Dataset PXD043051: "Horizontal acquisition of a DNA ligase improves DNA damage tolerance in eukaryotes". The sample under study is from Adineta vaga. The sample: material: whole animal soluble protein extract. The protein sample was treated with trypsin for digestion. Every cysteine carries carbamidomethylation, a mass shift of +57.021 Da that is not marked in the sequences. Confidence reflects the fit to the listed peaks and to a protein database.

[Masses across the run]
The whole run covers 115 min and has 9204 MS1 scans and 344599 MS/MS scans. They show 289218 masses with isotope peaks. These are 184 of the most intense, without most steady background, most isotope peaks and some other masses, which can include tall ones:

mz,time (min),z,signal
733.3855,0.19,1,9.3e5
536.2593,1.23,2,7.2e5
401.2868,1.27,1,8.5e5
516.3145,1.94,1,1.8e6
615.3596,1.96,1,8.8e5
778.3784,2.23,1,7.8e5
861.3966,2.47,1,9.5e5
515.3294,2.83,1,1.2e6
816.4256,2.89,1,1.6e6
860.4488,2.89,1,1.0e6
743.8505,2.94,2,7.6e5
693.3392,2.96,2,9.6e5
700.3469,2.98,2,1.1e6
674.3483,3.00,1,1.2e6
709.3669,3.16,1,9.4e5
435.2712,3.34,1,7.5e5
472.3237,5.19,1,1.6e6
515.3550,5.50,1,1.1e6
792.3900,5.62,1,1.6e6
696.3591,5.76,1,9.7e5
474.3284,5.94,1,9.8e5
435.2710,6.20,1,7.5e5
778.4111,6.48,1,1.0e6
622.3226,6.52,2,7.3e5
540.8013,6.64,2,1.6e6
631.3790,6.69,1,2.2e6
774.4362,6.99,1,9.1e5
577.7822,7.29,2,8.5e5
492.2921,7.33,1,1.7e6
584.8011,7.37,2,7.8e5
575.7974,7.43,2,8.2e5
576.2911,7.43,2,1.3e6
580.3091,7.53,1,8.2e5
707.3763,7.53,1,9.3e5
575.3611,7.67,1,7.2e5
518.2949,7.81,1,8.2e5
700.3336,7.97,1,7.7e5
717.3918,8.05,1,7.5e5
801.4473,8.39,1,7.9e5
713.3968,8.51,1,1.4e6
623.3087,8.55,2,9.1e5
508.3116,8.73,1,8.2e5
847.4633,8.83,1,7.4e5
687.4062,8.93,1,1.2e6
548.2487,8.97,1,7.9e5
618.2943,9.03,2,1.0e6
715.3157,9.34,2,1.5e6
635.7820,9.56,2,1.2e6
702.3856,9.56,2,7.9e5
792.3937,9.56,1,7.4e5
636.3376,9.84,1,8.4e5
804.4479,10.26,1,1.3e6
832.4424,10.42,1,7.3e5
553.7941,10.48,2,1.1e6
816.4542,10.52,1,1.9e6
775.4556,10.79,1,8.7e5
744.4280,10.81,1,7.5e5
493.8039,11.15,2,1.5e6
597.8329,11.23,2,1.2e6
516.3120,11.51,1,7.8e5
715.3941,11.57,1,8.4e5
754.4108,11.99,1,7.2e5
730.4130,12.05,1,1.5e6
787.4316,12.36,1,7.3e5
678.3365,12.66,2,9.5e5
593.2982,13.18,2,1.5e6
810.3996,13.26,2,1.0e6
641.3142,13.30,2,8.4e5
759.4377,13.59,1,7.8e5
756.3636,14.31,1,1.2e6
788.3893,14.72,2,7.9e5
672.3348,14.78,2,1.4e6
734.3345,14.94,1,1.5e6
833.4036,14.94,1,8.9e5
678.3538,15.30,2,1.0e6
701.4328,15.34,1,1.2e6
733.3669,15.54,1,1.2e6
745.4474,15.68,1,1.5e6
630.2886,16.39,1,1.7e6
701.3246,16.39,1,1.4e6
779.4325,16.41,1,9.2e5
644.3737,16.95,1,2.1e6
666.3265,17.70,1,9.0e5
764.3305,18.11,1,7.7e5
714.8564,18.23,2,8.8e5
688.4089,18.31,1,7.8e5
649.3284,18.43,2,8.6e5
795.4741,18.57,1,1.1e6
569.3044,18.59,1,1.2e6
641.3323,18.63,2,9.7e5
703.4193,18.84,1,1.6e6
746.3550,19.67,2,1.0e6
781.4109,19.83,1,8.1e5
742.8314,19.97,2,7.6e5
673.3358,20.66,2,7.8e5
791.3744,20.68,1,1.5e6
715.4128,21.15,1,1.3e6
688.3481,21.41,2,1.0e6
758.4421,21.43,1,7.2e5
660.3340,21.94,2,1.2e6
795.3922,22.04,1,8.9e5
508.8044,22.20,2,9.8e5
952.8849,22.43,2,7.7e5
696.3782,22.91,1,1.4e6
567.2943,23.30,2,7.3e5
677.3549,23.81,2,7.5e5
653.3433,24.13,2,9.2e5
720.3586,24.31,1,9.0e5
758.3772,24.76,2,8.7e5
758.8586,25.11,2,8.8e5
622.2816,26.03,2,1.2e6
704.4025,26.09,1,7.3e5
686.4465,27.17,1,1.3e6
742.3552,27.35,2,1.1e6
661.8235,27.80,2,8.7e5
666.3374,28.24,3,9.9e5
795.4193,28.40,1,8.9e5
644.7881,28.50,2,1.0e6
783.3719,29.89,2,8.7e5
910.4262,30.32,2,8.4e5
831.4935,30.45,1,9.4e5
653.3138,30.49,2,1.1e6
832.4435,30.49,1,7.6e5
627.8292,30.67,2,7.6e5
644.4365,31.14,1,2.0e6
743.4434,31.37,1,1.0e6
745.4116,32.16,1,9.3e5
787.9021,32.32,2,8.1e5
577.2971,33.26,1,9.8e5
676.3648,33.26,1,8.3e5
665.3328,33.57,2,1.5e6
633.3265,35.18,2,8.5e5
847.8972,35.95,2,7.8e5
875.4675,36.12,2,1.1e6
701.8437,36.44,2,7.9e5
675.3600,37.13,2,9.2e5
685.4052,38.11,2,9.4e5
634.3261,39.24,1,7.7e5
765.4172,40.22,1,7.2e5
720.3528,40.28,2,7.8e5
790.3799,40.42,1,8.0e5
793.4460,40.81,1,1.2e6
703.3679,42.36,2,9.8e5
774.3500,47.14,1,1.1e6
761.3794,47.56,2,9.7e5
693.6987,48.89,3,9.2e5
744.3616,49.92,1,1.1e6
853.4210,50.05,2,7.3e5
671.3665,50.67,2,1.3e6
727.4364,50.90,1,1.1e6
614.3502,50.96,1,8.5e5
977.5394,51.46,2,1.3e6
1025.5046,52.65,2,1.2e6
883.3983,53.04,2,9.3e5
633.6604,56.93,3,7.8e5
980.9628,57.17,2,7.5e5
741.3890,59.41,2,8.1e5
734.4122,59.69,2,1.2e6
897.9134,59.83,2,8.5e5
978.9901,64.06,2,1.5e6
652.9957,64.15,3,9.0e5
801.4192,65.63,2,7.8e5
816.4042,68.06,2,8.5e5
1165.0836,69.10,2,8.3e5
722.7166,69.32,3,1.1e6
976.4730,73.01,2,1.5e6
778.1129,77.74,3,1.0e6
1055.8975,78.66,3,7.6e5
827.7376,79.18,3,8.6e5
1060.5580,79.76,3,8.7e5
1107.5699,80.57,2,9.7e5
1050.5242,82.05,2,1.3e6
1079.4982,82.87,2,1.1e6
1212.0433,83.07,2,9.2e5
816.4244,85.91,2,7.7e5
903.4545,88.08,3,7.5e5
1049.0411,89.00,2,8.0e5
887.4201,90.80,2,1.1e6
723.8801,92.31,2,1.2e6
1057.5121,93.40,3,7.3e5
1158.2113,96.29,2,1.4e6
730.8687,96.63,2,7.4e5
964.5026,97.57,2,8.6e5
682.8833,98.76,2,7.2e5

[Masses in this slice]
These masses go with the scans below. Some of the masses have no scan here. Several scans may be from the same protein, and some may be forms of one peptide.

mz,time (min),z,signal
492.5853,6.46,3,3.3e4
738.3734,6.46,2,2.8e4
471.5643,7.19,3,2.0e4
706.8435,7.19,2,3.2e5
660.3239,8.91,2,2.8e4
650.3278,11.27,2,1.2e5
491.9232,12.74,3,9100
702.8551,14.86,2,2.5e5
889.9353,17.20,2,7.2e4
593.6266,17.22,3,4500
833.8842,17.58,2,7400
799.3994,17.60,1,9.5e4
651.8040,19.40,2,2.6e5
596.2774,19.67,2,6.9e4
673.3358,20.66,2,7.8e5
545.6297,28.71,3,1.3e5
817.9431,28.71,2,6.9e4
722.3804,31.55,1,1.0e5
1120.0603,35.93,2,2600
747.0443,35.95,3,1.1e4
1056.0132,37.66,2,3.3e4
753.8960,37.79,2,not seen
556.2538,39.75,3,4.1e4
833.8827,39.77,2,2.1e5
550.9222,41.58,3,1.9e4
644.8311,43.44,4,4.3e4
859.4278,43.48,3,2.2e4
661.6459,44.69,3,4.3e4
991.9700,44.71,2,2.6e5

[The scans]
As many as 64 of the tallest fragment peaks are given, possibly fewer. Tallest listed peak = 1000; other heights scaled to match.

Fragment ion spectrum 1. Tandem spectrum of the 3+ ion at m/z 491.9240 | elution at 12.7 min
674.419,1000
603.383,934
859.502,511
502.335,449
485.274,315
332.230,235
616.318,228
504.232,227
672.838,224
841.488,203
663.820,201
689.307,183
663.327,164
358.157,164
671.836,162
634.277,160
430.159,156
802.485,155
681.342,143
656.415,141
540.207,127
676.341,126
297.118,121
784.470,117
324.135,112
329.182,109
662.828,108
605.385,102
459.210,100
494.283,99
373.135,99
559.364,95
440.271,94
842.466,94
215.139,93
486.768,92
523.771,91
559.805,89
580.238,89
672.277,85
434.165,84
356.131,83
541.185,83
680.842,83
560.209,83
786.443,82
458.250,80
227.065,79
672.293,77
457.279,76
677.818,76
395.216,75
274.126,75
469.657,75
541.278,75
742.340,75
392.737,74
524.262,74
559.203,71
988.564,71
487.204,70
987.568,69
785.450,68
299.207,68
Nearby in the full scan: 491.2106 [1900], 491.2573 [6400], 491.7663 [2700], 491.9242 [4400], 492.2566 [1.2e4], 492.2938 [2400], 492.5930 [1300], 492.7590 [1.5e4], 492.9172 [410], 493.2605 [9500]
Candidate sequences:
1. LEDEQGQATGLGKK 0.99
Protein: a variant or close relative of Myosin heavy chain (EDS130_LOCUS17796, A0A814KYG7, Adineta ricciae)
Assignments:
  332.230 y3
  502.335 y5
  603.383 y6
  674.419 y7
  802.485 y8
  859.502 y9
  987.568 y10
  494.283 y10^2
  616.318 y12^2
  680.842 y13^2
  358.157 b3
  487.204 b4
  672.277 b6
  656.415 y7-H2O
  784.470 y8-H2O
  785.450 y8-NH3
  392.737 y8-H2O^2
  841.488 y9-H2O
  842.466 y9-NH3
  485.274 y10-H2O^2
  671.836 y13-H2O^2
  215.139 a2
  459.210 a4
  299.207 int LGK
  329.182 int TGLG
  373.135 int DEQ
  430.159 int DEQG
  988.564 y10+i

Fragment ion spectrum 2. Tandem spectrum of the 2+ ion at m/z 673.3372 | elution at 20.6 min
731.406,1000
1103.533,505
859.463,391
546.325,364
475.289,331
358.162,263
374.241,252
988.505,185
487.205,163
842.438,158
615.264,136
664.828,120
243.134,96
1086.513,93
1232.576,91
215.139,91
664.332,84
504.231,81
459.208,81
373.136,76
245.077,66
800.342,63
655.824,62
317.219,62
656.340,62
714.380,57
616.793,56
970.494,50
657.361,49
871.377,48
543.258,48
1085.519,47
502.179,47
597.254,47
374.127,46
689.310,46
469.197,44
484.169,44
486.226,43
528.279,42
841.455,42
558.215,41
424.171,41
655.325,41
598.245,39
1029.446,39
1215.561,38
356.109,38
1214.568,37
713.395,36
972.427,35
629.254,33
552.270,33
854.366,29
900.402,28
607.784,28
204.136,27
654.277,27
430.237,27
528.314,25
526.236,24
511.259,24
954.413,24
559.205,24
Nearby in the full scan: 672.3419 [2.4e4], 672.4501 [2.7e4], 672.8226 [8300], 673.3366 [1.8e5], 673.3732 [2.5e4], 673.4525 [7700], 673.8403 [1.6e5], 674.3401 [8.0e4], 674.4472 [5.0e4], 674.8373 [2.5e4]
Relative to scan 1, the neutral mass is about 128.09 Da lighter. The peaks in common include scan 1's b3 and b4. Moved by the same mass: that scan's y3 to 204.136 (y2 here), y5 to 374.241 (y4 here), y6 to 475.289 (y5 here), y7 to 546.325 (y6 here), y9 to 731.406 (y8 here).
Candidate sequences:
1. LEDEQGQATGLGK 0.99
Protein: a variant or close relative of Myosin heavy chain (EDS130_LOCUS17796, A0A814KYG7, Adineta ricciae)
Assignments:
  204.136 y2
  317.219 y3
  374.241 y4
  475.289 y5
  546.325 y6
  731.406 y8
  859.463 y9
  430.237 y9^2
  988.505 y10
  1103.533 y11
  552.270 y11^2
  1232.576 y12
  616.793 y12^2
  243.134 b2
  358.162 b3
  487.205 b4
  615.264 b5
  800.342 b7
  871.377 b8
  972.427 b9
  1029.446 b10
  528.314 y6-H2O
  657.361 y7-NH3
  713.395 y8-H2O
  714.380 y8-NH3
  841.455 y9-H2O
  842.438 y9-NH3
  970.494 y10-H2O
  1085.519 y11-H2O
  1086.513 y11-NH3
  1214.568 y12-H2O
  1215.561 y12-NH3
  607.784 y12-H2O^2
  469.197 b4-H2O
  597.254 b5-H2O
  654.277 b6-H2O
  954.413 b9-H2O
  215.139 a2
  459.208 a4
  664.332 p-H2O^2
  664.828 p-NH3^2
  245.077 int ED
  373.136 int DEQ
  502.179 int EDEQ

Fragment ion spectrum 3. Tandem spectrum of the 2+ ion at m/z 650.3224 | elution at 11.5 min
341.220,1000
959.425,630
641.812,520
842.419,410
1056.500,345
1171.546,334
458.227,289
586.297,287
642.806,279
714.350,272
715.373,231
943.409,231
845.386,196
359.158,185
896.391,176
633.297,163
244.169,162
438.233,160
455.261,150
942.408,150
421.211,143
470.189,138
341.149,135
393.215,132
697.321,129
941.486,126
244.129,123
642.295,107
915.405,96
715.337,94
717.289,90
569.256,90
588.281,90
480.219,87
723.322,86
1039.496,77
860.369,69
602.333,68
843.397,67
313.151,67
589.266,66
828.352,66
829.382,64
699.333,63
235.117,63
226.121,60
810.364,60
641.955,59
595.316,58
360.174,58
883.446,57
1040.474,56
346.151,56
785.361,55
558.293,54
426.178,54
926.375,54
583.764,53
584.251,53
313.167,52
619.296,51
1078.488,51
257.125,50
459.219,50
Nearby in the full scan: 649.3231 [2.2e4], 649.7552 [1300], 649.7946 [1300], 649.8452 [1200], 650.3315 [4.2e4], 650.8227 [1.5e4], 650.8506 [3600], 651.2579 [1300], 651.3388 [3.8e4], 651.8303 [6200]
Candidate sequences:
1. KDDVQQMNPPK 0.99
Protein: a variant or close relative of Myosin heavy chain (EDS130_LOCUS17796, A0A814KYG7, Adineta ricciae)
Assignments:
  244.169 y2
  341.220 y3
  455.261 y4
  586.297 y5
  842.419 y7
  941.486 y8
  1056.500 y9
  1171.546 y10
  244.129 b2
  359.158 b3
  458.227 b4
  714.350 b6
  845.386 b7
  959.425 b8
  480.219 b8^2
  438.233 y4-NH3
  1039.496 y9-NH3
  226.121 b2-H2O
  341.149 b3-H2O
  569.256 b5-NH3
  697.321 b6-NH3
  828.352 b7-NH3
  942.408 b8-NH3
  641.812 p-NH3^2
  257.125 int QQ

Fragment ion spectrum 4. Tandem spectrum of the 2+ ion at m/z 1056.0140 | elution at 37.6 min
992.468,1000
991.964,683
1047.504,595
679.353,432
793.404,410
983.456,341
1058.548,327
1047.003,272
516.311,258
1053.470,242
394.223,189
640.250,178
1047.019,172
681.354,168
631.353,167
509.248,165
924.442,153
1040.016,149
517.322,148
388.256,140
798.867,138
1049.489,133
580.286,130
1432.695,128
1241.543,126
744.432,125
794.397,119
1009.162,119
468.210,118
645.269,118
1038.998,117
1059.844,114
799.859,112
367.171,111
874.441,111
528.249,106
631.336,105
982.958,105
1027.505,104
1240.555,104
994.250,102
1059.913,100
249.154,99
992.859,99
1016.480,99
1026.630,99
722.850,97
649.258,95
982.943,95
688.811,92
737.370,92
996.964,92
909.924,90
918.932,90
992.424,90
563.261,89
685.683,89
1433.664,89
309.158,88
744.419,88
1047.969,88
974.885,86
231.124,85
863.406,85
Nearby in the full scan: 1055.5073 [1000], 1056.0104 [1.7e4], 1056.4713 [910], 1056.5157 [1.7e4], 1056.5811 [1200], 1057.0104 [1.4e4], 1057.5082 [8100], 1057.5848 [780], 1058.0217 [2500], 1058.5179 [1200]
Candidate sequences:
1. KHQDAVNEMGEQIDQLQK 0.98
Protein: a variant or close relative of Myosin heavy chain (EDS130_LOCUS17796, A0A814KYG7, Adineta ricciae)
Assignments:
  388.256 y3
  516.311 y4
  631.336 y5
  744.419 y6
  1058.548 y9
  1432.695 y12
  991.964 y17^2
  394.223 b3
  509.248 b4
  580.286 b5
  679.353 b6
  793.404 b7
  1053.470 b9
  918.932 b16^2
  982.958 b17^2
  983.456 y17-NH3^2
  563.261 b5-NH3
  909.924 b16-H2O^2
  1047.003 p-H2O^2
  1047.504 p-NH3^2
  992.468 y17^2+i

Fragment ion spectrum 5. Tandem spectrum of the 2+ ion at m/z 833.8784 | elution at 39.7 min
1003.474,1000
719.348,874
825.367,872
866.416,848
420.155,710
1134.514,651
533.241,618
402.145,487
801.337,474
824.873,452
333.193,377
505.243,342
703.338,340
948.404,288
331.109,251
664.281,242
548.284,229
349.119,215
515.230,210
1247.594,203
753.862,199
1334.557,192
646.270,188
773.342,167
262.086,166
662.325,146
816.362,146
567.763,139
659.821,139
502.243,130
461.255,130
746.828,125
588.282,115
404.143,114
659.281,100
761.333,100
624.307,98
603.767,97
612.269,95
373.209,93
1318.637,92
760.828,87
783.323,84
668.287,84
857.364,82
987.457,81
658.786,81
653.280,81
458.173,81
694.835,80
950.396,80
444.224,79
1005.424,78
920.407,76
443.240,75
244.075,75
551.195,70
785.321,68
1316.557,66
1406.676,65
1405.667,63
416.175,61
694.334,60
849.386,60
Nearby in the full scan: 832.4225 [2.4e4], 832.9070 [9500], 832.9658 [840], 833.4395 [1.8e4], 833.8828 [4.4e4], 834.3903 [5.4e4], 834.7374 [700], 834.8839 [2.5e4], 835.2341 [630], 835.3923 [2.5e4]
Candidate sequences:
1. CTSAIMHFGNSQWK 0.99
Protein: a variant or close relative of Myosin heavy chain (EDS130_LOCUS17796, A0A814KYG7, Adineta ricciae)
Assignments:
  333.193 y2
  461.255 y3
  548.284 y4
  662.325 y5
  719.348 y6
  866.416 y7
  1003.474 y8
  502.243 y8^2
  1134.514 y9
  567.763 y9^2
  1247.594 y10
  624.307 y10^2
  1318.637 y11
  659.821 y11^2
  1405.667 y12
  703.338 y12^2
  753.862 y13^2
  262.086 b2
  349.119 b3
  420.155 b4
  533.241 b5
  664.281 b6
  801.337 b7
  948.404 b8
  1005.424 b9
  1334.557 b12
  760.828 b13^2
  443.240 y3-H2O
  444.224 y3-NH3
  849.386 y7-NH3
  694.334 y12-H2O^2
  244.075 b2-H2O
  331.109 b3-H2O
  402.145 b4-H2O
  515.230 b5-H2O
  646.270 b6-H2O
  783.323 b7-H2O
  1316.557 b12-H2O
  658.786 b12-H2O^2
  505.243 a5
  773.342 a7
  920.407 a8
  824.873 p-H2O^2
  825.367 p-NH3^2
  373.209 int TSAI
  416.175 int MHF
  659.281 b12-H2O^2+i
  694.835 y12-H2O^2+i
  761.333 b13^2+i
  1406.676 y12+i

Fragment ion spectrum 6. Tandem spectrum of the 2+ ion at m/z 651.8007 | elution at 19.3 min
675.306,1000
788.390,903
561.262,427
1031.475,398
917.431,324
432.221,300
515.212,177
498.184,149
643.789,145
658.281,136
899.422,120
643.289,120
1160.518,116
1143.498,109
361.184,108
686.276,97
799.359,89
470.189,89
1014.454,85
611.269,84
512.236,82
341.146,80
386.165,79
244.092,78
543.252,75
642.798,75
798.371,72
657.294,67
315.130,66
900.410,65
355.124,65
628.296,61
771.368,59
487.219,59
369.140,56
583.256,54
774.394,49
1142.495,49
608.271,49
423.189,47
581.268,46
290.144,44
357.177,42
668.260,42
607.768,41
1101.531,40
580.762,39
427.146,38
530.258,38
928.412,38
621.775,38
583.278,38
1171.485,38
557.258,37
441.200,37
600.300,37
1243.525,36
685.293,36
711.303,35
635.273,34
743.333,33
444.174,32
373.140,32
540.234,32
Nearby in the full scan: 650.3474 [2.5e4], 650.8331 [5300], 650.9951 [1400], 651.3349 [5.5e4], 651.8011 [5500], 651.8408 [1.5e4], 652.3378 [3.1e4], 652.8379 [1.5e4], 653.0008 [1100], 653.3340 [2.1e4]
Candidate sequences:
1. AAENELNEAADR 0.99
Protein: a variant or close relative of Myosin heavy chain (EDS130_LOCUS17796, A0A814KYG7, Adineta ricciae)
Assignments:
  290.144 y2
  361.184 y3
  432.221 y4
  561.262 y5
  675.306 y6
  788.390 y7
  917.431 y8
  1031.475 y9
  1160.518 y10
  580.762 y10^2
  386.165 b4
  515.212 b5
  628.296 b6
  543.252 y5-H2O
  657.294 y6-H2O
  658.281 y6-NH3
  771.368 y7-NH3
  899.422 y8-H2O
  900.410 y8-NH3
  1014.454 y9-NH3
  1143.498 y10-NH3
  607.768 y11-NH3^2
  369.140 b4-NH3
  498.184 b5-NH3
  611.269 b6-NH3
  600.300 a6
  642.798 p-H2O^2
  643.289 p-NH3^2
  244.092 int EN
  315.130 int AEN
  357.177 int NEL
  444.174 int AENE
  581.268 y10^2+i
  608.271 y11-NH3^2+i
  643.789 p-NH3^2+i

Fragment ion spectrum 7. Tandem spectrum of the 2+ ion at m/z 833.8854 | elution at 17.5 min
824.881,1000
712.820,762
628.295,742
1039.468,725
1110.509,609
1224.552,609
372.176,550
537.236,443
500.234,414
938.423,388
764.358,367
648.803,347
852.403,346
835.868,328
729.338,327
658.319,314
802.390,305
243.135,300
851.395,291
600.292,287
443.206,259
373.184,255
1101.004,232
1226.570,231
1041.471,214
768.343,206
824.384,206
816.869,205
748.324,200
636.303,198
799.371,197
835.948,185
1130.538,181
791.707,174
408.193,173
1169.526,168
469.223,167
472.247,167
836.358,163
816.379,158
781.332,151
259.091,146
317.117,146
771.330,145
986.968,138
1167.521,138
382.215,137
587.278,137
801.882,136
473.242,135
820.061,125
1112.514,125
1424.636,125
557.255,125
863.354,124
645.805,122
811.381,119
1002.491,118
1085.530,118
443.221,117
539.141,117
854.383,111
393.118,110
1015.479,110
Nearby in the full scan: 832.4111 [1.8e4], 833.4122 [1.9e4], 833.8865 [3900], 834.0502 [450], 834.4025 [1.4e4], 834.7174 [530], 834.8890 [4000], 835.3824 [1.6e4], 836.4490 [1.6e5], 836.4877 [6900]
Candidate sequences:
1. LEEAGGATSSQVEM[Oxidation]NK 0.99
Protein: a variant or close relative of Myosin heavy chain (EDS130_LOCUS17796, A0A814KYG7, Adineta ricciae)
Assignments:
  408.193 y3
  537.236 y4
  636.303 y5
  764.358 y6
  851.395 y7
  938.423 y8
  1039.468 y9
  1110.509 y10
  1167.521 y11
  1224.552 y12
  1424.636 y14
  712.820 y14^2
  243.135 b2
  372.176 b3
  443.221 b4
  500.234 b5
  557.255 b6
  628.295 b7
  729.338 b8
  816.379 b9
  1130.538 b12
  768.343 y15-H2O^2
  1112.514 b12-H2O
  801.882 p-CH4SO^2
  824.881 p-H2O^2
  259.091 int EE

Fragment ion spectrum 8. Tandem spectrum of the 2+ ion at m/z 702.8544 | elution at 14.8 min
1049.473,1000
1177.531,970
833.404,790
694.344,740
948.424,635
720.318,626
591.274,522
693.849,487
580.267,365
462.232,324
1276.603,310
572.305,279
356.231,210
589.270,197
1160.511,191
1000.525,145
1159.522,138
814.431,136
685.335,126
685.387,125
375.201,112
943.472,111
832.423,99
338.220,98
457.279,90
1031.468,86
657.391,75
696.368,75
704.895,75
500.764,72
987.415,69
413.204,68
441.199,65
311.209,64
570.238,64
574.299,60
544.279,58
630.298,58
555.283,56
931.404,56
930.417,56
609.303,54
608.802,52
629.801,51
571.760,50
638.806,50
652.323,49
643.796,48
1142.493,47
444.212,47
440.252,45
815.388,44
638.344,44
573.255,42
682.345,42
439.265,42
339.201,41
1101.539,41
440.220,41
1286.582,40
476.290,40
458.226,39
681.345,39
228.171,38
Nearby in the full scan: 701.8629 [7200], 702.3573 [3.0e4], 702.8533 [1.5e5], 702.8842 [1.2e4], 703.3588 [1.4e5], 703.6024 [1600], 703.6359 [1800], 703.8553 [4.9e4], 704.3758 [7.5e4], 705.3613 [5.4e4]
Candidate sequences:
1. KVQTDLEESAER 0.99
Protein: a variant or close relative of Myosin heavy chain (EDS130_LOCUS17796, A0A814KYG7, Adineta ricciae)
Assignments:
  375.201 y3
  462.232 y4
  591.274 y5
  720.318 y6
  833.404 y7
  948.424 y8
  1049.473 y9
  1177.531 y10
  589.270 y10^2
  1276.603 y11
  638.806 y11^2
  228.171 b2
  356.231 b3
  457.279 b4
  572.305 b5
  685.387 b6
  814.431 b7
  943.472 b8
  1101.539 b10
  573.255 y5-H2O
  815.388 y7-H2O
  930.417 y8-H2O
  931.404 y8-NH3
  1031.468 y9-H2O
  1159.522 y10-H2O
  1160.511 y10-NH3
  580.267 y10-H2O^2
  629.801 y11-H2O^2
  630.298 y11-NH3^2
  338.220 b3-H2O
  339.201 b3-NH3
  439.265 b4-H2O
  440.252 b4-NH3
  555.283 b5-NH3
  657.391 a6
  693.849 p-H2O^2
  694.344 p-NH3^2
  444.212 int VQTD
  458.226 int QTDL

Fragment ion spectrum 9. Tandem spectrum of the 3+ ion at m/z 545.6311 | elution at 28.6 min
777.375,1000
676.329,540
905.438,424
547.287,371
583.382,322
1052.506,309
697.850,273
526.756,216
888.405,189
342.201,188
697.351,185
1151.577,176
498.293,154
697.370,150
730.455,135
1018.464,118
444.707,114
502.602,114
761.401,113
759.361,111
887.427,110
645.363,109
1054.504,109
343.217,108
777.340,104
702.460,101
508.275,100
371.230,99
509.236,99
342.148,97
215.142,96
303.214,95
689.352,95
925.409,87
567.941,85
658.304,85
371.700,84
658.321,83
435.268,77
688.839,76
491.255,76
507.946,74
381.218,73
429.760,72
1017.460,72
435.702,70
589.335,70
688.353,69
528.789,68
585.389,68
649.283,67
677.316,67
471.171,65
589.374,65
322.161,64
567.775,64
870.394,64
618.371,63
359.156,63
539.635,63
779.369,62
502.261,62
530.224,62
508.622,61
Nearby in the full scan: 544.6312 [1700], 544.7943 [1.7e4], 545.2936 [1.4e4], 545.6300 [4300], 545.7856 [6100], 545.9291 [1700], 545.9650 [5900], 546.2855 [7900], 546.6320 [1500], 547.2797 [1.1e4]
Candidate sequences:
1. LKELVFQTEEDRK 0.99
Protein: a variant or close relative of Myosin heavy chain (EDS130_LOCUS17796, A0A814KYG7, Adineta ricciae)
Assignments:
  303.214 y2
  547.287 y4
  676.329 y5
  777.375 y6
  905.438 y7
  1052.506 y8
  526.756 y8^2
  1151.577 y9
  697.351 y11^2
  761.401 y12^2
  371.230 b3
  583.382 b5
  730.455 b6
  429.760 b7^2
  658.321 y5-H2O
  759.361 y6-H2O
  887.427 y7-H2O
  888.405 y7-NH3
  444.707 y7-NH3^2
  567.775 y9-NH3^2
  688.353 y11-H2O^2
  688.839 y11-NH3^2
  702.460 a6
  539.635 p-H2O^3
  342.201 int ELV
  359.156 int QTE
  530.224 int EEDR
  697.850 y11^2+i

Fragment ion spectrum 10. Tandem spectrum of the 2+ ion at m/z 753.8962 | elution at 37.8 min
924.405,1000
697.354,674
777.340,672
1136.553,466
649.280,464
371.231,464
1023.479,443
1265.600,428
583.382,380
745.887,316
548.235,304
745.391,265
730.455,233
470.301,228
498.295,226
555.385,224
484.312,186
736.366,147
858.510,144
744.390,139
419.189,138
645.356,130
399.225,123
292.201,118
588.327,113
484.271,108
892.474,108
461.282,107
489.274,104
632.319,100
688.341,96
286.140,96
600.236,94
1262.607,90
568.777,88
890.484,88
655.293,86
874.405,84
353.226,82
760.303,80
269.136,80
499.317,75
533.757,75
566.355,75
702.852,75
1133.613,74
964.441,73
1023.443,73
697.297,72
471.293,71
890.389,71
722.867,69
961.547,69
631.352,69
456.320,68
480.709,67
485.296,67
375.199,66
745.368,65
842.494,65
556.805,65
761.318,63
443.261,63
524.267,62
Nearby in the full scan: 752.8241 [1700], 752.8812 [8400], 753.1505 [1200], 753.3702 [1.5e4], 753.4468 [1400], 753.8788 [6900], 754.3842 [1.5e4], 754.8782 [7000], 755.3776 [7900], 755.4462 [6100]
Compared with scan 9, this peptide measures about 128.09 Da lighter. The peaks in common include that scan's b3, b5 and b6. Shifted by that mass: scan 9's y4 to 419.189 (y3 here), y5 to 548.235 (y4 here), y6 to 649.280 (y5 here), y7 to 777.340 (y6 here), y8 to 924.405 (y7 here).
Candidate sequences:
1. LKELVFQTEEDR 0.99
Protein: a variant or close relative of Myosin heavy chain (EDS130_LOCUS17796, A0A814KYG7, Adineta ricciae)
Assignments:
  419.189 y3
  548.235 y4
  649.280 y5
  777.340 y6
  924.405 y7
  1023.479 y8
  1136.553 y9
  568.777 y9^2
  1265.600 y10
  697.354 y11^2
  371.231 b3
  484.312 b4
  583.382 b5
  730.455 b6
  858.510 b7
  760.303 y6-NH3
  688.341 y11-H2O^2
  566.355 b5-NH3
  456.320 a4
  555.385 a5
  745.391 p-NH3^2
  470.301 int KELV
  489.274 int ELVF
  745.887 p-NH3^2+i

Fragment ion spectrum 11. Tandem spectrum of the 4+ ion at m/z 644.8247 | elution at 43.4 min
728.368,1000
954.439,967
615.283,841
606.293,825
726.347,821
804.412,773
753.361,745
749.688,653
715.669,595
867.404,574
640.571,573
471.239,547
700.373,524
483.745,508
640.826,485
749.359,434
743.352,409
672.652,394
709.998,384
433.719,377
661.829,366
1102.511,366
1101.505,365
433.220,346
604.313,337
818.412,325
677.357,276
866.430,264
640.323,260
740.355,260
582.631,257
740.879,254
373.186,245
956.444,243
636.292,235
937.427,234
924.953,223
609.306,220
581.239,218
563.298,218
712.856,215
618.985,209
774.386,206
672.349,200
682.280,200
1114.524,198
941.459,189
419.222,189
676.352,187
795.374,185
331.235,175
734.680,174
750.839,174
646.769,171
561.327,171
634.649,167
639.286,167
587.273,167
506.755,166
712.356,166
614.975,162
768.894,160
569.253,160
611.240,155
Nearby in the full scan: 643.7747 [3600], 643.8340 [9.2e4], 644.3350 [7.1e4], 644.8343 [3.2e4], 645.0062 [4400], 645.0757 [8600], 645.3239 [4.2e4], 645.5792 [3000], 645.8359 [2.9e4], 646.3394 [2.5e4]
Candidate sequences:
1. TRDNQIHTLQDEIAHQDETIAK 0.99
Protein: a variant or close relative of Myosin heavy chain (EDS130_LOCUS17796, A0A814KYG7, Adineta ricciae)
Assignments:
  331.235 y3
  561.327 y5
  676.352 y6
  804.412 y7
  941.459 y8
  471.239 y8^2
  506.755 y9^2
  563.298 y10^2
  749.359 y13^2
  924.953 y16^2
  373.186 b3
  615.283 b5
  728.368 b6
  433.220 b7^2
  483.745 b8^2
  604.313 b10^2
  661.829 b11^2
  726.347 b12^2
  818.412 b14^2
  672.652 b17^3
  715.669 b18^3
  740.355 y13-H2O^2
  774.386 b13-NH3^2
  1114.524 b19-H2O^2
  700.373 a6
  640.323 p-H2O^4
  640.571 p-NH3^4
  433.719 b7^2+i
  640.826 p-NH3^4+i
Looks chimeric with: TSFSNFGEICK [z=2] - y5 606.293, y6 753.361, y7 867.404, y8 954.439, y9 1101.505

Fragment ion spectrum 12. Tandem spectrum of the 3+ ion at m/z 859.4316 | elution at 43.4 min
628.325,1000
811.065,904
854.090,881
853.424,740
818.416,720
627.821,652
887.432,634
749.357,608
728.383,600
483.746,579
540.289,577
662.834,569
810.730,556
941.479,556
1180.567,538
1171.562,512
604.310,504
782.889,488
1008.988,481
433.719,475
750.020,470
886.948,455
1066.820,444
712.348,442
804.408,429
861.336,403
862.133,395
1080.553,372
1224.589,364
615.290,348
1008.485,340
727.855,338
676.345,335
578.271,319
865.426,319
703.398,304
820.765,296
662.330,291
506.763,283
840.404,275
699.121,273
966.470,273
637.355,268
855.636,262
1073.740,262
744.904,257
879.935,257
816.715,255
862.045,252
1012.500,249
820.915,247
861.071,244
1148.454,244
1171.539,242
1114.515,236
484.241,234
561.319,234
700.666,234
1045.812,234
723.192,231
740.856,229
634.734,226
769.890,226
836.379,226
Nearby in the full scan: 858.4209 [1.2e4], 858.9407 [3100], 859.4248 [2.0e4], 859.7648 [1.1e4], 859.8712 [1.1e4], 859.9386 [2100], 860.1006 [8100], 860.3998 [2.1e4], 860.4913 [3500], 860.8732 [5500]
Same neutral mass as scan 11, at another charge and at about the same time. Shared peaks include scan 11's b10^2, b14^2, y5, y6, y7, y8, y9^2 and y13^2.
Candidate sequences:
1. TRDNQIHTLQDEIAHQDETIAK 0.99
Protein: a variant or close relative of Myosin heavy chain (EDS130_LOCUS17796, A0A814KYG7, Adineta ricciae)
Assignments:
  561.319 y5
  676.345 y6
  804.408 y7
  941.479 y8
  1012.500 y9
  506.763 y9^2
  627.821 y11^2
  749.357 y13^2
  615.290 b5
  728.383 b6
  865.426 b7
  966.470 b8
  483.746 b8^2
  540.289 b9^2
  604.310 b10^2
  782.889 b13^2
  818.416 b14^2
  886.948 b15^2
  1008.485 b17^2
  740.856 y13-NH3^2
  1114.515 b19-H2O^2
  1171.562 b20-NH3^2
  853.424 p-H2O^3
  628.325 y11^2+i
  1008.988 b17^2+i

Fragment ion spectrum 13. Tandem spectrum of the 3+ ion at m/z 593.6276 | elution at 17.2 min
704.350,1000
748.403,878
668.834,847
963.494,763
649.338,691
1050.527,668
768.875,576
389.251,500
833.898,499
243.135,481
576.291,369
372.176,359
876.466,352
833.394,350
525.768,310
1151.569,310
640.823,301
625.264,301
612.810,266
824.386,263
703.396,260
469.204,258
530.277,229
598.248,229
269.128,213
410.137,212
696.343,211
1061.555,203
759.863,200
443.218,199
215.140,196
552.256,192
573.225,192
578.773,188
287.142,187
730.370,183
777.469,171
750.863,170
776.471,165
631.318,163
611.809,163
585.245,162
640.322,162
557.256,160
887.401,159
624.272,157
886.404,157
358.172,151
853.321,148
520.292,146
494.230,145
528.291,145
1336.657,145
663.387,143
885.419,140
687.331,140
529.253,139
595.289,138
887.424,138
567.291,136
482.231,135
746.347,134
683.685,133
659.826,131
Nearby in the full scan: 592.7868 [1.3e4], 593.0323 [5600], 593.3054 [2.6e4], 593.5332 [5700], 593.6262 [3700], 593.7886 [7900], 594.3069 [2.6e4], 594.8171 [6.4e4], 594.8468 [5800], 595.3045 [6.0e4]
Relative to scan 7, this peptide measures about 112.10 Da heavier. Recurring here: scan 7's b2, b3, b4 and b6. Shifted by that mass: that scan's y3 to 520.292 (y4 here), y4 to 649.338 (y5 here), y5 to 748.403 (y6 here), y6 to 876.466 (y7 here), y7 to 963.494 (y8 here).
Candidate sequences:
1. LEEAGGATSSQVEMNKK 0.99
Protein: a variant or close relative of Myosin heavy chain (EDS130_LOCUS17796, A0A814KYG7, Adineta ricciae)
Assignments:
  389.251 y3
  520.292 y4
  649.338 y5
  748.403 y6
  876.466 y7
  963.494 y8
  1050.527 y9
  525.768 y9^2
  1151.569 y10
  576.291 y10^2
  611.809 y11^2
  640.322 y12^2
  1336.657 y13
  668.834 y13^2
  704.350 y14^2
  768.875 y15^2
  833.394 y16^2
  243.135 b2
  372.176 b3
  443.218 b4
  557.256 b6
  567.291 y10-H2O^2
  659.826 y13-H2O^2
  759.863 y15-H2O^2
  824.386 y16-H2O^2
  215.140 a2
  833.898 y16^2+i

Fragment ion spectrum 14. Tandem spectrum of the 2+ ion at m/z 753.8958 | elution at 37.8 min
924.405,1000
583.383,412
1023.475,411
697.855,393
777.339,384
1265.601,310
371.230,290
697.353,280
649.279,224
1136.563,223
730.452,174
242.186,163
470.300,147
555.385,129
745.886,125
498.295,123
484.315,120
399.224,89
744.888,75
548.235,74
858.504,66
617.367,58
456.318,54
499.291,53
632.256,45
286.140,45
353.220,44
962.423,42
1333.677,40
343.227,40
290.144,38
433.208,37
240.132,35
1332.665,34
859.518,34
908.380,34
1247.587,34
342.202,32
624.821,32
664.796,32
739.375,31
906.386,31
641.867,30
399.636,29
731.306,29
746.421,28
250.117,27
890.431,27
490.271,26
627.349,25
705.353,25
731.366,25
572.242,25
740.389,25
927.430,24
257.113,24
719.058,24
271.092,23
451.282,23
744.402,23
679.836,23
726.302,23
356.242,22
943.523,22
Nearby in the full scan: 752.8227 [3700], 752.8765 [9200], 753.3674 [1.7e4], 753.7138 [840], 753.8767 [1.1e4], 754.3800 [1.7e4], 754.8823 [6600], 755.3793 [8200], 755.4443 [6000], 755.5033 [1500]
Same precursor as scan 10 and at about the same time. Shared peaks include scan 10's y4, y5, y6, y7, y8, y9, y10 and y11^2.
Candidate sequences:
1. LKELVFQTEEDR 0.99
Protein: a variant or close relative of Myosin heavy chain (EDS130_LOCUS17796, A0A814KYG7, Adineta ricciae)
Assignments:
  290.144 y2
  548.235 y4
  649.279 y5
  777.339 y6
  924.405 y7
  1023.475 y8
  1136.563 y9
  1265.601 y10
  697.353 y11^2
  242.186 b2
  371.230 b3
  484.315 b4
  583.383 b5
  730.452 b6
  858.504 b7
  1332.665 b11
  632.256 y5-NH3
  906.386 y7-H2O
  1247.587 y10-H2O
  353.220 b3-H2O
  456.318 a4
  555.385 a5
  744.888 p-H2O^2
  342.202 int ELV
  470.300 int KELV
  697.855 y11^2+i
  1333.677 b11+i

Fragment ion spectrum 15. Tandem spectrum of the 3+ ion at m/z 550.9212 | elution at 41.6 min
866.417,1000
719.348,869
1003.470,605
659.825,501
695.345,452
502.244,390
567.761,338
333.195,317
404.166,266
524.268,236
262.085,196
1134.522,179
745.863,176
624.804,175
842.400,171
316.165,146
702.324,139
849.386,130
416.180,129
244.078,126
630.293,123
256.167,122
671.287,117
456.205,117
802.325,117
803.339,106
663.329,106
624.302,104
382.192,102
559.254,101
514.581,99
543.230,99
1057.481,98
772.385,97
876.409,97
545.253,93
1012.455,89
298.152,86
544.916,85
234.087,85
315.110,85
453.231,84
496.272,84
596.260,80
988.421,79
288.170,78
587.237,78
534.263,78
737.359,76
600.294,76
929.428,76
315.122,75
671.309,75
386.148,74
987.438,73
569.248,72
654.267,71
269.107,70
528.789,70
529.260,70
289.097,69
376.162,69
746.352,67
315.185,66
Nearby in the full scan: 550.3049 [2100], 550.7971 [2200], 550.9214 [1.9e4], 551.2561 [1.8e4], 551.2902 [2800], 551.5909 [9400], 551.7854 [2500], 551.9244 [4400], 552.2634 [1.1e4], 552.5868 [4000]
Candidate sequences:
1. CTAAIMHFGNSQWK 0.99
Protein: a variant or close relative of Myosin heavy chain (EDS130_LOCUS17796, A0A814KYG7, Adineta ricciae)
Assignments:
  333.195 y2
  719.348 y6
  866.417 y7
  1003.470 y8
  502.244 y8^2
  1134.522 y9
  567.761 y9^2
  624.302 y10^2
  659.825 y11^2
  695.345 y12^2
  745.863 y13^2
  262.085 b2
  404.166 b4
  316.165 y2-NH3
  702.324 y6-NH3
  849.386 y7-NH3
  559.254 y9-NH3^2
  737.359 y13-NH3^2
  244.078 b2-H2O
  315.110 b3-H2O
  386.148 b4-H2O
  543.230 b10-H2O^2
  587.237 b11-NH3^2
  234.087 a2
  376.162 a4
  544.916 p-H2O^3
  545.253 p-NH3^3
  256.167 int AAI
  269.107 int MH
  382.192 int IMH
  453.231 int AIMH
  529.260 int IMHF

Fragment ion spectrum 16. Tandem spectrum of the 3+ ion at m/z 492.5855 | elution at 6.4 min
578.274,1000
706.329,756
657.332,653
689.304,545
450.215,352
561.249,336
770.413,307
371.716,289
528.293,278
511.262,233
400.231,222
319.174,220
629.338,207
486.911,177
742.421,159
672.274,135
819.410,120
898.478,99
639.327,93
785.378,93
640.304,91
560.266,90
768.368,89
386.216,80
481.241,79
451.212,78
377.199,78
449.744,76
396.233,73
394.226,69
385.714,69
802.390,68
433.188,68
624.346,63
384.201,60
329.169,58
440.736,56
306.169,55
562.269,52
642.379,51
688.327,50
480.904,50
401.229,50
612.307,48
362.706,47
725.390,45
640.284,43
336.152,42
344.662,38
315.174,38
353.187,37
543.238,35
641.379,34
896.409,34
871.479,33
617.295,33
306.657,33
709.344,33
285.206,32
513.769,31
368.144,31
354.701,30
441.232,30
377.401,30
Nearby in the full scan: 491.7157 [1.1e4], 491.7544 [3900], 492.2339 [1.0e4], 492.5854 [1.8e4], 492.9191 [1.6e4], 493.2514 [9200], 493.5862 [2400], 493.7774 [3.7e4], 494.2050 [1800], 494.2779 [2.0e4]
Candidate sequences:
1. RKDQEIQQMSGR 0.99
Protein: a variant or close relative of Myosin heavy chain (EDS130_LOCUS17796, A0A814KYG7, Adineta ricciae)
Assignments:
  319.174 y3
  450.215 y4
  578.274 y5
  706.329 y6
  819.410 y7
  285.206 b2
  400.231 b3
  528.293 b4
  657.332 b5
  329.169 b5^2
  770.413 b6
  385.714 b6^2
  898.478 b7
  449.744 b7^2
  513.769 b8^2
  433.188 y4-NH3
  560.266 y5-H2O
  561.249 y5-NH3
  688.327 y6-H2O
  689.304 y6-NH3
  344.662 y6-H2O^2
  802.390 y7-NH3
  511.262 b4-NH3
  639.327 b5-H2O
  640.304 b5-NH3
  377.199 b6-NH3^2
  440.736 b7-H2O^2
  441.232 b7-NH3^2
  629.338 a5
  742.421 a6
  486.911 p-NH3^3

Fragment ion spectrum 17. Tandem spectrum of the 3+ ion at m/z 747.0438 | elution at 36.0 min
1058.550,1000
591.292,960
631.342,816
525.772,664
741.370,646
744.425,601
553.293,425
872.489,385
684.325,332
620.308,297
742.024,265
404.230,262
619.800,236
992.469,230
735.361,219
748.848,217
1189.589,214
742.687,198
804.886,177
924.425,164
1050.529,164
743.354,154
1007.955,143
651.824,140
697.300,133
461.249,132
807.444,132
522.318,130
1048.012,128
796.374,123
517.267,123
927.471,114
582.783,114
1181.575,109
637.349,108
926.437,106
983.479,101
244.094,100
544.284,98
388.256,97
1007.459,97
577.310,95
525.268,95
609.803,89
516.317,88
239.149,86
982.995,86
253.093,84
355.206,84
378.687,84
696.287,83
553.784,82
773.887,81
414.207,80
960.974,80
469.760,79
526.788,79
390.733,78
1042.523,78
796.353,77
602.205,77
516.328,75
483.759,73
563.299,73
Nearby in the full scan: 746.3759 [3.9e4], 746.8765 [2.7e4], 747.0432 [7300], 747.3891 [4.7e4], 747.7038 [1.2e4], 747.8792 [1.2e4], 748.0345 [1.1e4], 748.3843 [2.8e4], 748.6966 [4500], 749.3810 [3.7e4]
Relative to scan 4, the neutral mass is about 128.10 Da heavier. The peaks in common include scan 4's y3, y4, y5, y6 and y9. Shifted by that mass, divided by the ion's charge: scan 4's b3 to 522.318 (b4 here), b4 to 637.349 (b5 here), b6 to 807.444 (b7 here), b9 to 1181.575 (b10 here), b16^2 to 982.995 (b17^2 here).
Candidate sequences:
1. KKHQDAVNEMGEQIDQLQK 0.99
Protein: a variant or close relative of Myosin heavy chain (EDS130_LOCUS17796, A0A814KYG7, Adineta ricciae)
Assignments:
  388.256 y3
  516.317 y4
  631.342 y5
  744.425 y6
  872.489 y7
  1058.550 y9
  1189.589 y10
  522.318 b4
  637.349 b5
  807.444 b7
  404.230 b7^2
  461.249 b8^2
  1050.529 b9
  525.772 b9^2
  1181.575 b10
  591.292 b10^2
  619.800 b11^2
  684.325 b12^2
  804.886 b14^2
  926.437 b16^2
  982.995 b17^2
  620.308 b5-NH3
  517.267 b9-NH3^2
  582.783 b10-NH3^2
  796.374 b14-NH3^2
  741.370 p-NH3^3
  244.094 int QD

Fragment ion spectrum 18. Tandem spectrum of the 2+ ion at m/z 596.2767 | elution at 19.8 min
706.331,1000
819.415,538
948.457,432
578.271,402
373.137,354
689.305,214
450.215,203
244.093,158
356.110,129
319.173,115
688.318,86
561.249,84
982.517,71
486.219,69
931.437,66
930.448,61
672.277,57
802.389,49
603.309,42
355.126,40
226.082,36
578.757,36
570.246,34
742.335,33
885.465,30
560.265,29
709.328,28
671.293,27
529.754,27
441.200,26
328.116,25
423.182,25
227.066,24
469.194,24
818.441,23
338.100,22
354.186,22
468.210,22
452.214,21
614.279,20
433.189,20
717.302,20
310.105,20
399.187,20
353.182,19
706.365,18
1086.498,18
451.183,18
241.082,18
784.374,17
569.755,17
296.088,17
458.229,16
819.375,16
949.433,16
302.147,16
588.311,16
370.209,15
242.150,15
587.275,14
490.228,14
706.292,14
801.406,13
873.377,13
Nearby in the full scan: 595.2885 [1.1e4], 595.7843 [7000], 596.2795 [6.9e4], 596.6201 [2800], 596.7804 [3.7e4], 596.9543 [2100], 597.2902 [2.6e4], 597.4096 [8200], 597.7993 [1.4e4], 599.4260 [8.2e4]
Relative to scan 16, this peptide measures about 284.20 Da lighter. The peaks in common include that scan's y3, y4, y5, y6 and y7. Shifted by that mass: scan 16's b4 to 244.093 (b2 here), b5 to 373.137 (b3 here), b6 to 486.219 (b4 here), b7 to 614.279 (b5 here).
Candidate sequences:
1. DQEIQQMSGR 0.99
Protein: a variant or close relative of Myosin heavy chain (EDS130_LOCUS17796, A0A814KYG7, Adineta ricciae)
Assignments:
  319.173 y3
  450.215 y4
  578.271 y5
  706.331 y6
  819.415 y7
  948.457 y8
  244.093 b2
  373.137 b3
  486.219 b4
  614.279 b5
  742.335 b6
  873.377 b7
  302.147 y3-NH3
  433.189 y4-NH3
  560.265 y5-H2O
  561.249 y5-NH3
  688.318 y6-H2O
  689.305 y6-NH3
  801.406 y7-H2O
  802.389 y7-NH3
  930.448 y8-H2O
  931.437 y8-NH3
  529.754 y9-H2O^2
  226.082 b2-H2O
  227.066 b2-NH3
  355.126 b3-H2O
  356.110 b3-NH3
  468.210 b4-H2O
  469.194 b4-NH3
  587.275 p-H2O^2
  242.150 int IQ
  370.209 int IQQ

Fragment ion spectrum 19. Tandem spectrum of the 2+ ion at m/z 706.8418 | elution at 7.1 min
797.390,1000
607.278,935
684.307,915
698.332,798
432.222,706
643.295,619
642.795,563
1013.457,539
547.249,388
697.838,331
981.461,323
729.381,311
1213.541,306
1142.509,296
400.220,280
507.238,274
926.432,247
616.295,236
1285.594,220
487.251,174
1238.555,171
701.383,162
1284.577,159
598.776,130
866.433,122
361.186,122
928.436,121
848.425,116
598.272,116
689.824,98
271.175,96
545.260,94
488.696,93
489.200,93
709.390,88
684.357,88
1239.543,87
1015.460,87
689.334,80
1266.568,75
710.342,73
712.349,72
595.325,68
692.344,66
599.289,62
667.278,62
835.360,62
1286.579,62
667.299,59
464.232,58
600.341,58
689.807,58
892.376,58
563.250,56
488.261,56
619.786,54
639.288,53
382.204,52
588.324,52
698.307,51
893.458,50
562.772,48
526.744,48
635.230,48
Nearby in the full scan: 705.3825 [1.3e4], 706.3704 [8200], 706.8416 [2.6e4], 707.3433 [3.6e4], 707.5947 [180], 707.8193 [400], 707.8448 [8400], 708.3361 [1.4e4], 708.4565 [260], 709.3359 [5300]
Candidate sequences:
1. KAAESELHDAADR 0.99
Protein: a variant or close relative of Myosin heavy chain (EDS130_LOCUS17796, A0A814KYG7, Adineta ricciae)
Assignments:
  361.186 y3
  432.222 y4
  547.249 y5
  684.307 y6
  797.390 y7
  926.432 y8
  1013.457 y9
  507.238 y9^2
  1142.509 y10
  1213.541 y11
  607.278 y11^2
  1284.577 y12
  642.795 y12^2
  271.175 b3
  400.220 b4
  487.251 b5
  616.295 b6
  729.381 b7
  866.433 b8
  981.461 b9
  526.744 b10^2
  1238.555 b12
  619.786 b12^2
  667.278 y6-NH3
  563.250 y10-NH3^2
  1266.568 y12-H2O
  382.204 b4-H2O
  598.272 b6-H2O
  712.349 b7-NH3
  848.425 b8-H2O
  701.383 a7
  697.838 p-H2O^2
  698.332 p-NH3^2
  643.295 y12^2+i

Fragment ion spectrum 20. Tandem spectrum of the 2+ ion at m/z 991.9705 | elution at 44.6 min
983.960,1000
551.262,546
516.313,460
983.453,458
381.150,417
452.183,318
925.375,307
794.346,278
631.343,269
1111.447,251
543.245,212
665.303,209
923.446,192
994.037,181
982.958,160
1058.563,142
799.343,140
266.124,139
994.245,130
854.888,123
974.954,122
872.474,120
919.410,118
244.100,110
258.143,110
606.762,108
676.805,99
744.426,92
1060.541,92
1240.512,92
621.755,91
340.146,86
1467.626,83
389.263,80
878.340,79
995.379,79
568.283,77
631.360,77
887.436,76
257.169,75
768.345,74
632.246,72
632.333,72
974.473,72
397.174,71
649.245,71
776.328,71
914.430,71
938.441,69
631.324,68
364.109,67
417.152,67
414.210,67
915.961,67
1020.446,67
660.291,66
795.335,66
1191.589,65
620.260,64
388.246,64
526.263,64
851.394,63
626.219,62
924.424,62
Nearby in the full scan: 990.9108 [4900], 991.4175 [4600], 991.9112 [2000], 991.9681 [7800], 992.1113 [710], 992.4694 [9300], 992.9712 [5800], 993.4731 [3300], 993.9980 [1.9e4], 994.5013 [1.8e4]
Compared with scan 4, this peptide measures about 128.09 Da lighter. Shared peaks include that scan's y4, y5, y6 and y9. Shifted by that mass, divided by the ion's charge: that scan's b6 to 551.262 (b5 here), b7 to 665.303 (b6 here), b9 to 925.375 (b8 here), b16^2 to 854.888 (b15^2 here).
Candidate sequences:
1. HQDAVNEMGEQIDQLQK 0.99
Protein: a variant or close relative of Myosin heavy chain (EDS130_LOCUS17796, A0A814KYG7, Adineta ricciae)
Assignments:
  516.313 y4
  631.343 y5
  744.426 y6
  872.474 y7
  1058.563 y9
  923.446 y16^2
  266.124 b2
  381.150 b3
  452.183 b4
  551.262 b5
  665.303 b6
  794.346 b7
  925.375 b8
  1111.447 b10
  620.260 b11^2
  676.805 b12^2
  1467.626 b13
  854.888 b15^2
  258.143 y2-NH3
  914.430 y16-H2O^2
  776.328 b7-H2O
  982.958 p-H2O^2
  983.453 p-NH3^2
  983.960 p-NH3^2+i

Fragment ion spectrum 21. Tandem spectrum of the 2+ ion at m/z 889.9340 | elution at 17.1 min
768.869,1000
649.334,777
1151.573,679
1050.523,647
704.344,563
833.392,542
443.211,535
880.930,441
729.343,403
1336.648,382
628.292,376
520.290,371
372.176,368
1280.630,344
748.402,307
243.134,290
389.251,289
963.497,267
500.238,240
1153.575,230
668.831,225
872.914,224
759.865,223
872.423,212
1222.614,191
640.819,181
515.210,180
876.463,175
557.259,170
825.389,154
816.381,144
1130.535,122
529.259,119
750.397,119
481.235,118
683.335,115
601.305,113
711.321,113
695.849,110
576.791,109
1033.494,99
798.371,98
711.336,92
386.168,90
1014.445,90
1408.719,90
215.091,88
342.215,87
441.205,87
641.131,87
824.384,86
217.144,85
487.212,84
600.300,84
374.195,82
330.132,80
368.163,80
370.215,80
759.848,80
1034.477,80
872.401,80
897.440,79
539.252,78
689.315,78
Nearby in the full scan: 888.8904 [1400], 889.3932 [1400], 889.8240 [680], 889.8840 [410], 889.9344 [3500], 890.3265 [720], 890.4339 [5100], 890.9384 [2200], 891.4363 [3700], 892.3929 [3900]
The same neutral mass as scan 13, in a different charge state and at about the same time. Shared peaks include that scan's y8, y9, y10, y13, y13^2, y14^2, y15^2 and y16^2.
Candidate sequences:
1. LEEAGGATSSQVEMNKK 0.99
Protein: a variant or close relative of Myosin heavy chain (EDS130_LOCUS17796, A0A814KYG7, Adineta ricciae)
Assignments:
  389.251 y3
  520.290 y4
  649.334 y5
  748.402 y6
  876.463 y7
  963.497 y8
  1050.523 y9
  1151.573 y10
  1222.614 y11
  1336.648 y13
  668.831 y13^2
  704.344 y14^2
  768.869 y15^2
  833.392 y16^2
  243.134 b2
  372.176 b3
  443.211 b4
  500.238 b5
  557.259 b6
  628.292 b7
  729.343 b8
  816.381 b9
  1130.535 b12
  1033.494 y9-NH3
  759.865 y15-H2O^2
  824.384 y16-H2O^2
  539.252 b6-H2O
  711.336 b8-H2O
  798.371 b9-H2O
  1014.445 b11-NH3
  529.259 a6
  600.300 a7
  880.930 p-H2O^2
  330.132 int EEA

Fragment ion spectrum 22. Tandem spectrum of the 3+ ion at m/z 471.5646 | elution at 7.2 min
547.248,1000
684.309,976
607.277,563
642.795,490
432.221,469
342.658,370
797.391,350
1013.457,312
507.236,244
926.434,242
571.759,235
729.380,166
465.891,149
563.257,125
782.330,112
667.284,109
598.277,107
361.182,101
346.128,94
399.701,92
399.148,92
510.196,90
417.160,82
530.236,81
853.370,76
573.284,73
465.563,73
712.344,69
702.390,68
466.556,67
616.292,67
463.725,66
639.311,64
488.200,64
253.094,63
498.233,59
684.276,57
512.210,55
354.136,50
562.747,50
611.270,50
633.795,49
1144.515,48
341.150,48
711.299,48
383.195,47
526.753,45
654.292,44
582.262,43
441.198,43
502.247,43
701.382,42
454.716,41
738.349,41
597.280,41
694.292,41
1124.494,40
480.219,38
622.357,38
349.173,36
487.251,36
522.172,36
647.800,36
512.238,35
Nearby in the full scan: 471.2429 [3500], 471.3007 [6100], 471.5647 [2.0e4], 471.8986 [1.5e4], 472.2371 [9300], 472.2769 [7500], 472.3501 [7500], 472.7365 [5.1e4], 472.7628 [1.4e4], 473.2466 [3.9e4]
The same neutral mass as scan 19, in a different charge state and at about the same time. Shared peaks include that scan's y5, y6, y7, y8, y9, y9^2, y11^2 and y12^2.
Candidate sequences:
1. KAAESELHDAADR 0.99
Protein: a variant or close relative of Myosin heavy chain (EDS130_LOCUS17796, A0A814KYG7, Adineta ricciae)
Assignments:
  361.182 y3
  432.221 y4
  547.248 y5
  684.309 y6
  342.658 y6^2
  797.391 y7
  926.434 y8
  463.725 y8^2
  1013.457 y9
  507.236 y9^2
  571.759 y10^2
  607.277 y11^2
  642.795 y12^2
  487.251 b5
  616.292 b6
  729.380 b7
  526.753 b10^2
  667.284 y6-NH3
  454.716 y8-H2O^2
  498.233 y9-H2O^2
  1124.494 y10-H2O
  562.747 y10-H2O^2
  633.795 y12-H2O^2
  383.195 b4-NH3
  598.277 b6-H2O
  712.344 b7-NH3
  611.270 b12-NH3^2
  701.382 a7
  465.563 p-H2O^3
  465.891 p-NH3^3
  253.094 int HD
  346.128 int ESE
  417.160 int AESE

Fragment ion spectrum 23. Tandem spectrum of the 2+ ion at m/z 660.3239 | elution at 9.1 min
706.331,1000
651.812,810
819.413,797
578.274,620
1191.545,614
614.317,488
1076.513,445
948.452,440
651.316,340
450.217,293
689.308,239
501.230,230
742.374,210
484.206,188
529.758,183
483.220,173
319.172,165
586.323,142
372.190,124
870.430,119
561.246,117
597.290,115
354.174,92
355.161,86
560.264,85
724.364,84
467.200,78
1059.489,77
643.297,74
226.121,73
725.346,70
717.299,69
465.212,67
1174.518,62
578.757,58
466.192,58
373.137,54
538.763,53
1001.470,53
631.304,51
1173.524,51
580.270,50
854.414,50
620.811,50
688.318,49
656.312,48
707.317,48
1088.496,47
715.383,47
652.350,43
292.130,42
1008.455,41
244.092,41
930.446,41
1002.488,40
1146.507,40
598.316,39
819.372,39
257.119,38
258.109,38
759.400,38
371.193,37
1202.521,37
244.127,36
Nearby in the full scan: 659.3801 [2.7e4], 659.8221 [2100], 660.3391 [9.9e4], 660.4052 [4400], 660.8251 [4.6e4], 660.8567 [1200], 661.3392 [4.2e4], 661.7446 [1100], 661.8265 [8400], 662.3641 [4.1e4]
Compared with scan 18, this peptide measures about 128.09 Da heavier. Recurring here: that scan's y3, y4, y5, y6, y7 and y8. Moved by the same mass: that scan's b2 to 372.190 (b3 here), b3 to 501.230 (b4 here), b4 to 614.317 (b5 here), b5 to 742.374 (b6 here), b6 to 870.430 (b7 here).
Candidate sequences:
1. KDQEIQQMSGR 0.99
Protein: a variant or close relative of Myosin heavy chain (EDS130_LOCUS17796, A0A814KYG7, Adineta ricciae)
Assignments:
  319.172 y3
  450.217 y4
  578.274 y5
  706.331 y6
  819.413 y7
  948.452 y8
  1076.513 y9
  538.763 y9^2
  1191.545 y10
  244.127 b2
  372.190 b3
  501.230 b4
  614.317 b5
  742.374 b6
  870.430 b7
  1001.470 b8
  1088.496 b9
  560.264 y5-H2O
  561.246 y5-NH3
  688.318 y6-H2O
  689.308 y6-NH3
  930.446 y8-H2O
  1059.489 y9-NH3
  529.758 y9-H2O^2
  1173.524 y10-H2O
  1174.518 y10-NH3
  226.121 b2-H2O
  354.174 b3-H2O
  355.161 b3-NH3
  483.220 b4-H2O
  484.206 b4-NH3
  597.290 b5-NH3
  724.364 b6-H2O
  725.346 b6-NH3
  586.323 a5
  651.316 p-H2O^2
  651.812 p-NH3^2
  244.092 int DQ
  258.109 int QE
  371.193 int QEI
  373.137 int DQE

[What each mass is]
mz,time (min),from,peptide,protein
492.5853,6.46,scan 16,RKDQEIQQMSGR,a variant or close relative of Myosin heavy chain (A0A814KYG7)
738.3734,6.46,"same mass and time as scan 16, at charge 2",RKDQEIQQMSGR,a variant or close relative of Myosin heavy chain (A0A814KYG7)
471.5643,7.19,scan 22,KAAESELHDAADR,a variant or close relative of Myosin heavy chain (A0A814KYG7)
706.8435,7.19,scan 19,KAAESELHDAADR,a variant or close relative of Myosin heavy chain (A0A814KYG7)
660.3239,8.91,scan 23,KDQEIQQMSGR,a variant or close relative of Myosin heavy chain (A0A814KYG7)
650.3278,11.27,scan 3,KDDVQQMNPPK,a variant or close relative of Myosin heavy chain (A0A814KYG7)
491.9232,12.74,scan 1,LEDEQGQATGLGKK,a variant or close relative of Myosin heavy chain (A0A814KYG7)
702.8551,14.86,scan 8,KVQTDLEESAER,a variant or close relative of Myosin heavy chain (A0A814KYG7)
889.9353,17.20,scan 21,LEEAGGATSSQVEMNKK,a variant or close relative of Myosin heavy chain (A0A814KYG7)
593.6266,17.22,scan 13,LEEAGGATSSQVEMNKK,a variant or close relative of Myosin heavy chain (A0A814KYG7)
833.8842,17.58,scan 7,LEEAGGATSSQVEM[Oxidation]NK,a variant or close relative of Myosin heavy chain (A0A814KYG7)
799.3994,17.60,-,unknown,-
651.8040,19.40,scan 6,AAENELNEAADR,a variant or close relative of Myosin heavy chain (A0A814KYG7)
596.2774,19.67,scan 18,DQEIQQMSGR,a variant or close relative of Myosin heavy chain (A0A814KYG7)
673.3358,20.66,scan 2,LEDEQGQATGLGK,a variant or close relative of Myosin heavy chain (A0A814KYG7)
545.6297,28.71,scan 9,LKELVFQTEEDRK,a variant or close relative of Myosin heavy chain (A0A814KYG7)
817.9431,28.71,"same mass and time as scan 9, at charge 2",LKELVFQTEEDRK,a variant or close relative of Myosin heavy chain (A0A814KYG7)
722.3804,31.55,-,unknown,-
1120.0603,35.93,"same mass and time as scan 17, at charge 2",KKHQDAVNEMGEQIDQLQK,a variant or close relative of Myosin heavy chain (A0A814KYG7)
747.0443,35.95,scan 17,KKHQDAVNEMGEQIDQLQK,a variant or close relative of Myosin heavy chain (A0A814KYG7)
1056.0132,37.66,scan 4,KHQDAVNEMGEQIDQLQK,a variant or close relative of Myosin heavy chain (A0A814KYG7)
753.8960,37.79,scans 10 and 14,LKELVFQTEEDR,a variant or close relative of Myosin heavy chain (A0A814KYG7)
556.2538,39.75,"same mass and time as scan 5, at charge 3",CTSAIMHFGNSQWK,a variant or close relative of Myosin heavy chain (A0A814KYG7)
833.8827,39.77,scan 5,CTSAIMHFGNSQWK,a variant or close relative of Myosin heavy chain (A0A814KYG7)
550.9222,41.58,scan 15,CTAAIMHFGNSQWK,a variant or close relative of Myosin heavy chain (A0A814KYG7)
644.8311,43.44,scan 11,TRDNQIHTLQDEIAHQDETIAK,a variant or close relative of Myosin heavy chain (A0A814KYG7)
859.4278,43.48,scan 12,TRDNQIHTLQDEIAHQDETIAK,a variant or close relative of Myosin heavy chain (A0A814KYG7)
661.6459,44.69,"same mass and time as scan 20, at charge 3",HQDAVNEMGEQIDQLQK,a variant or close relative of Myosin heavy chain (A0A814KYG7)
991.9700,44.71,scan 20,HQDAVNEMGEQIDQLQK,a variant or close relative of Myosin heavy chain (A0A814KYG7)

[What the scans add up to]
- Scans 1, 2, 3, 4, 5, 6, 7, 8, 9, 10, 11, 12, 13, 14, 15, 16, 17, 18, 19, 20, 21, 22 and 23: 19 peptides of Myosin heavy chain (EDS130_LOCUS17796, A0A814KYG7, Adineta ricciae) or of its close relatives.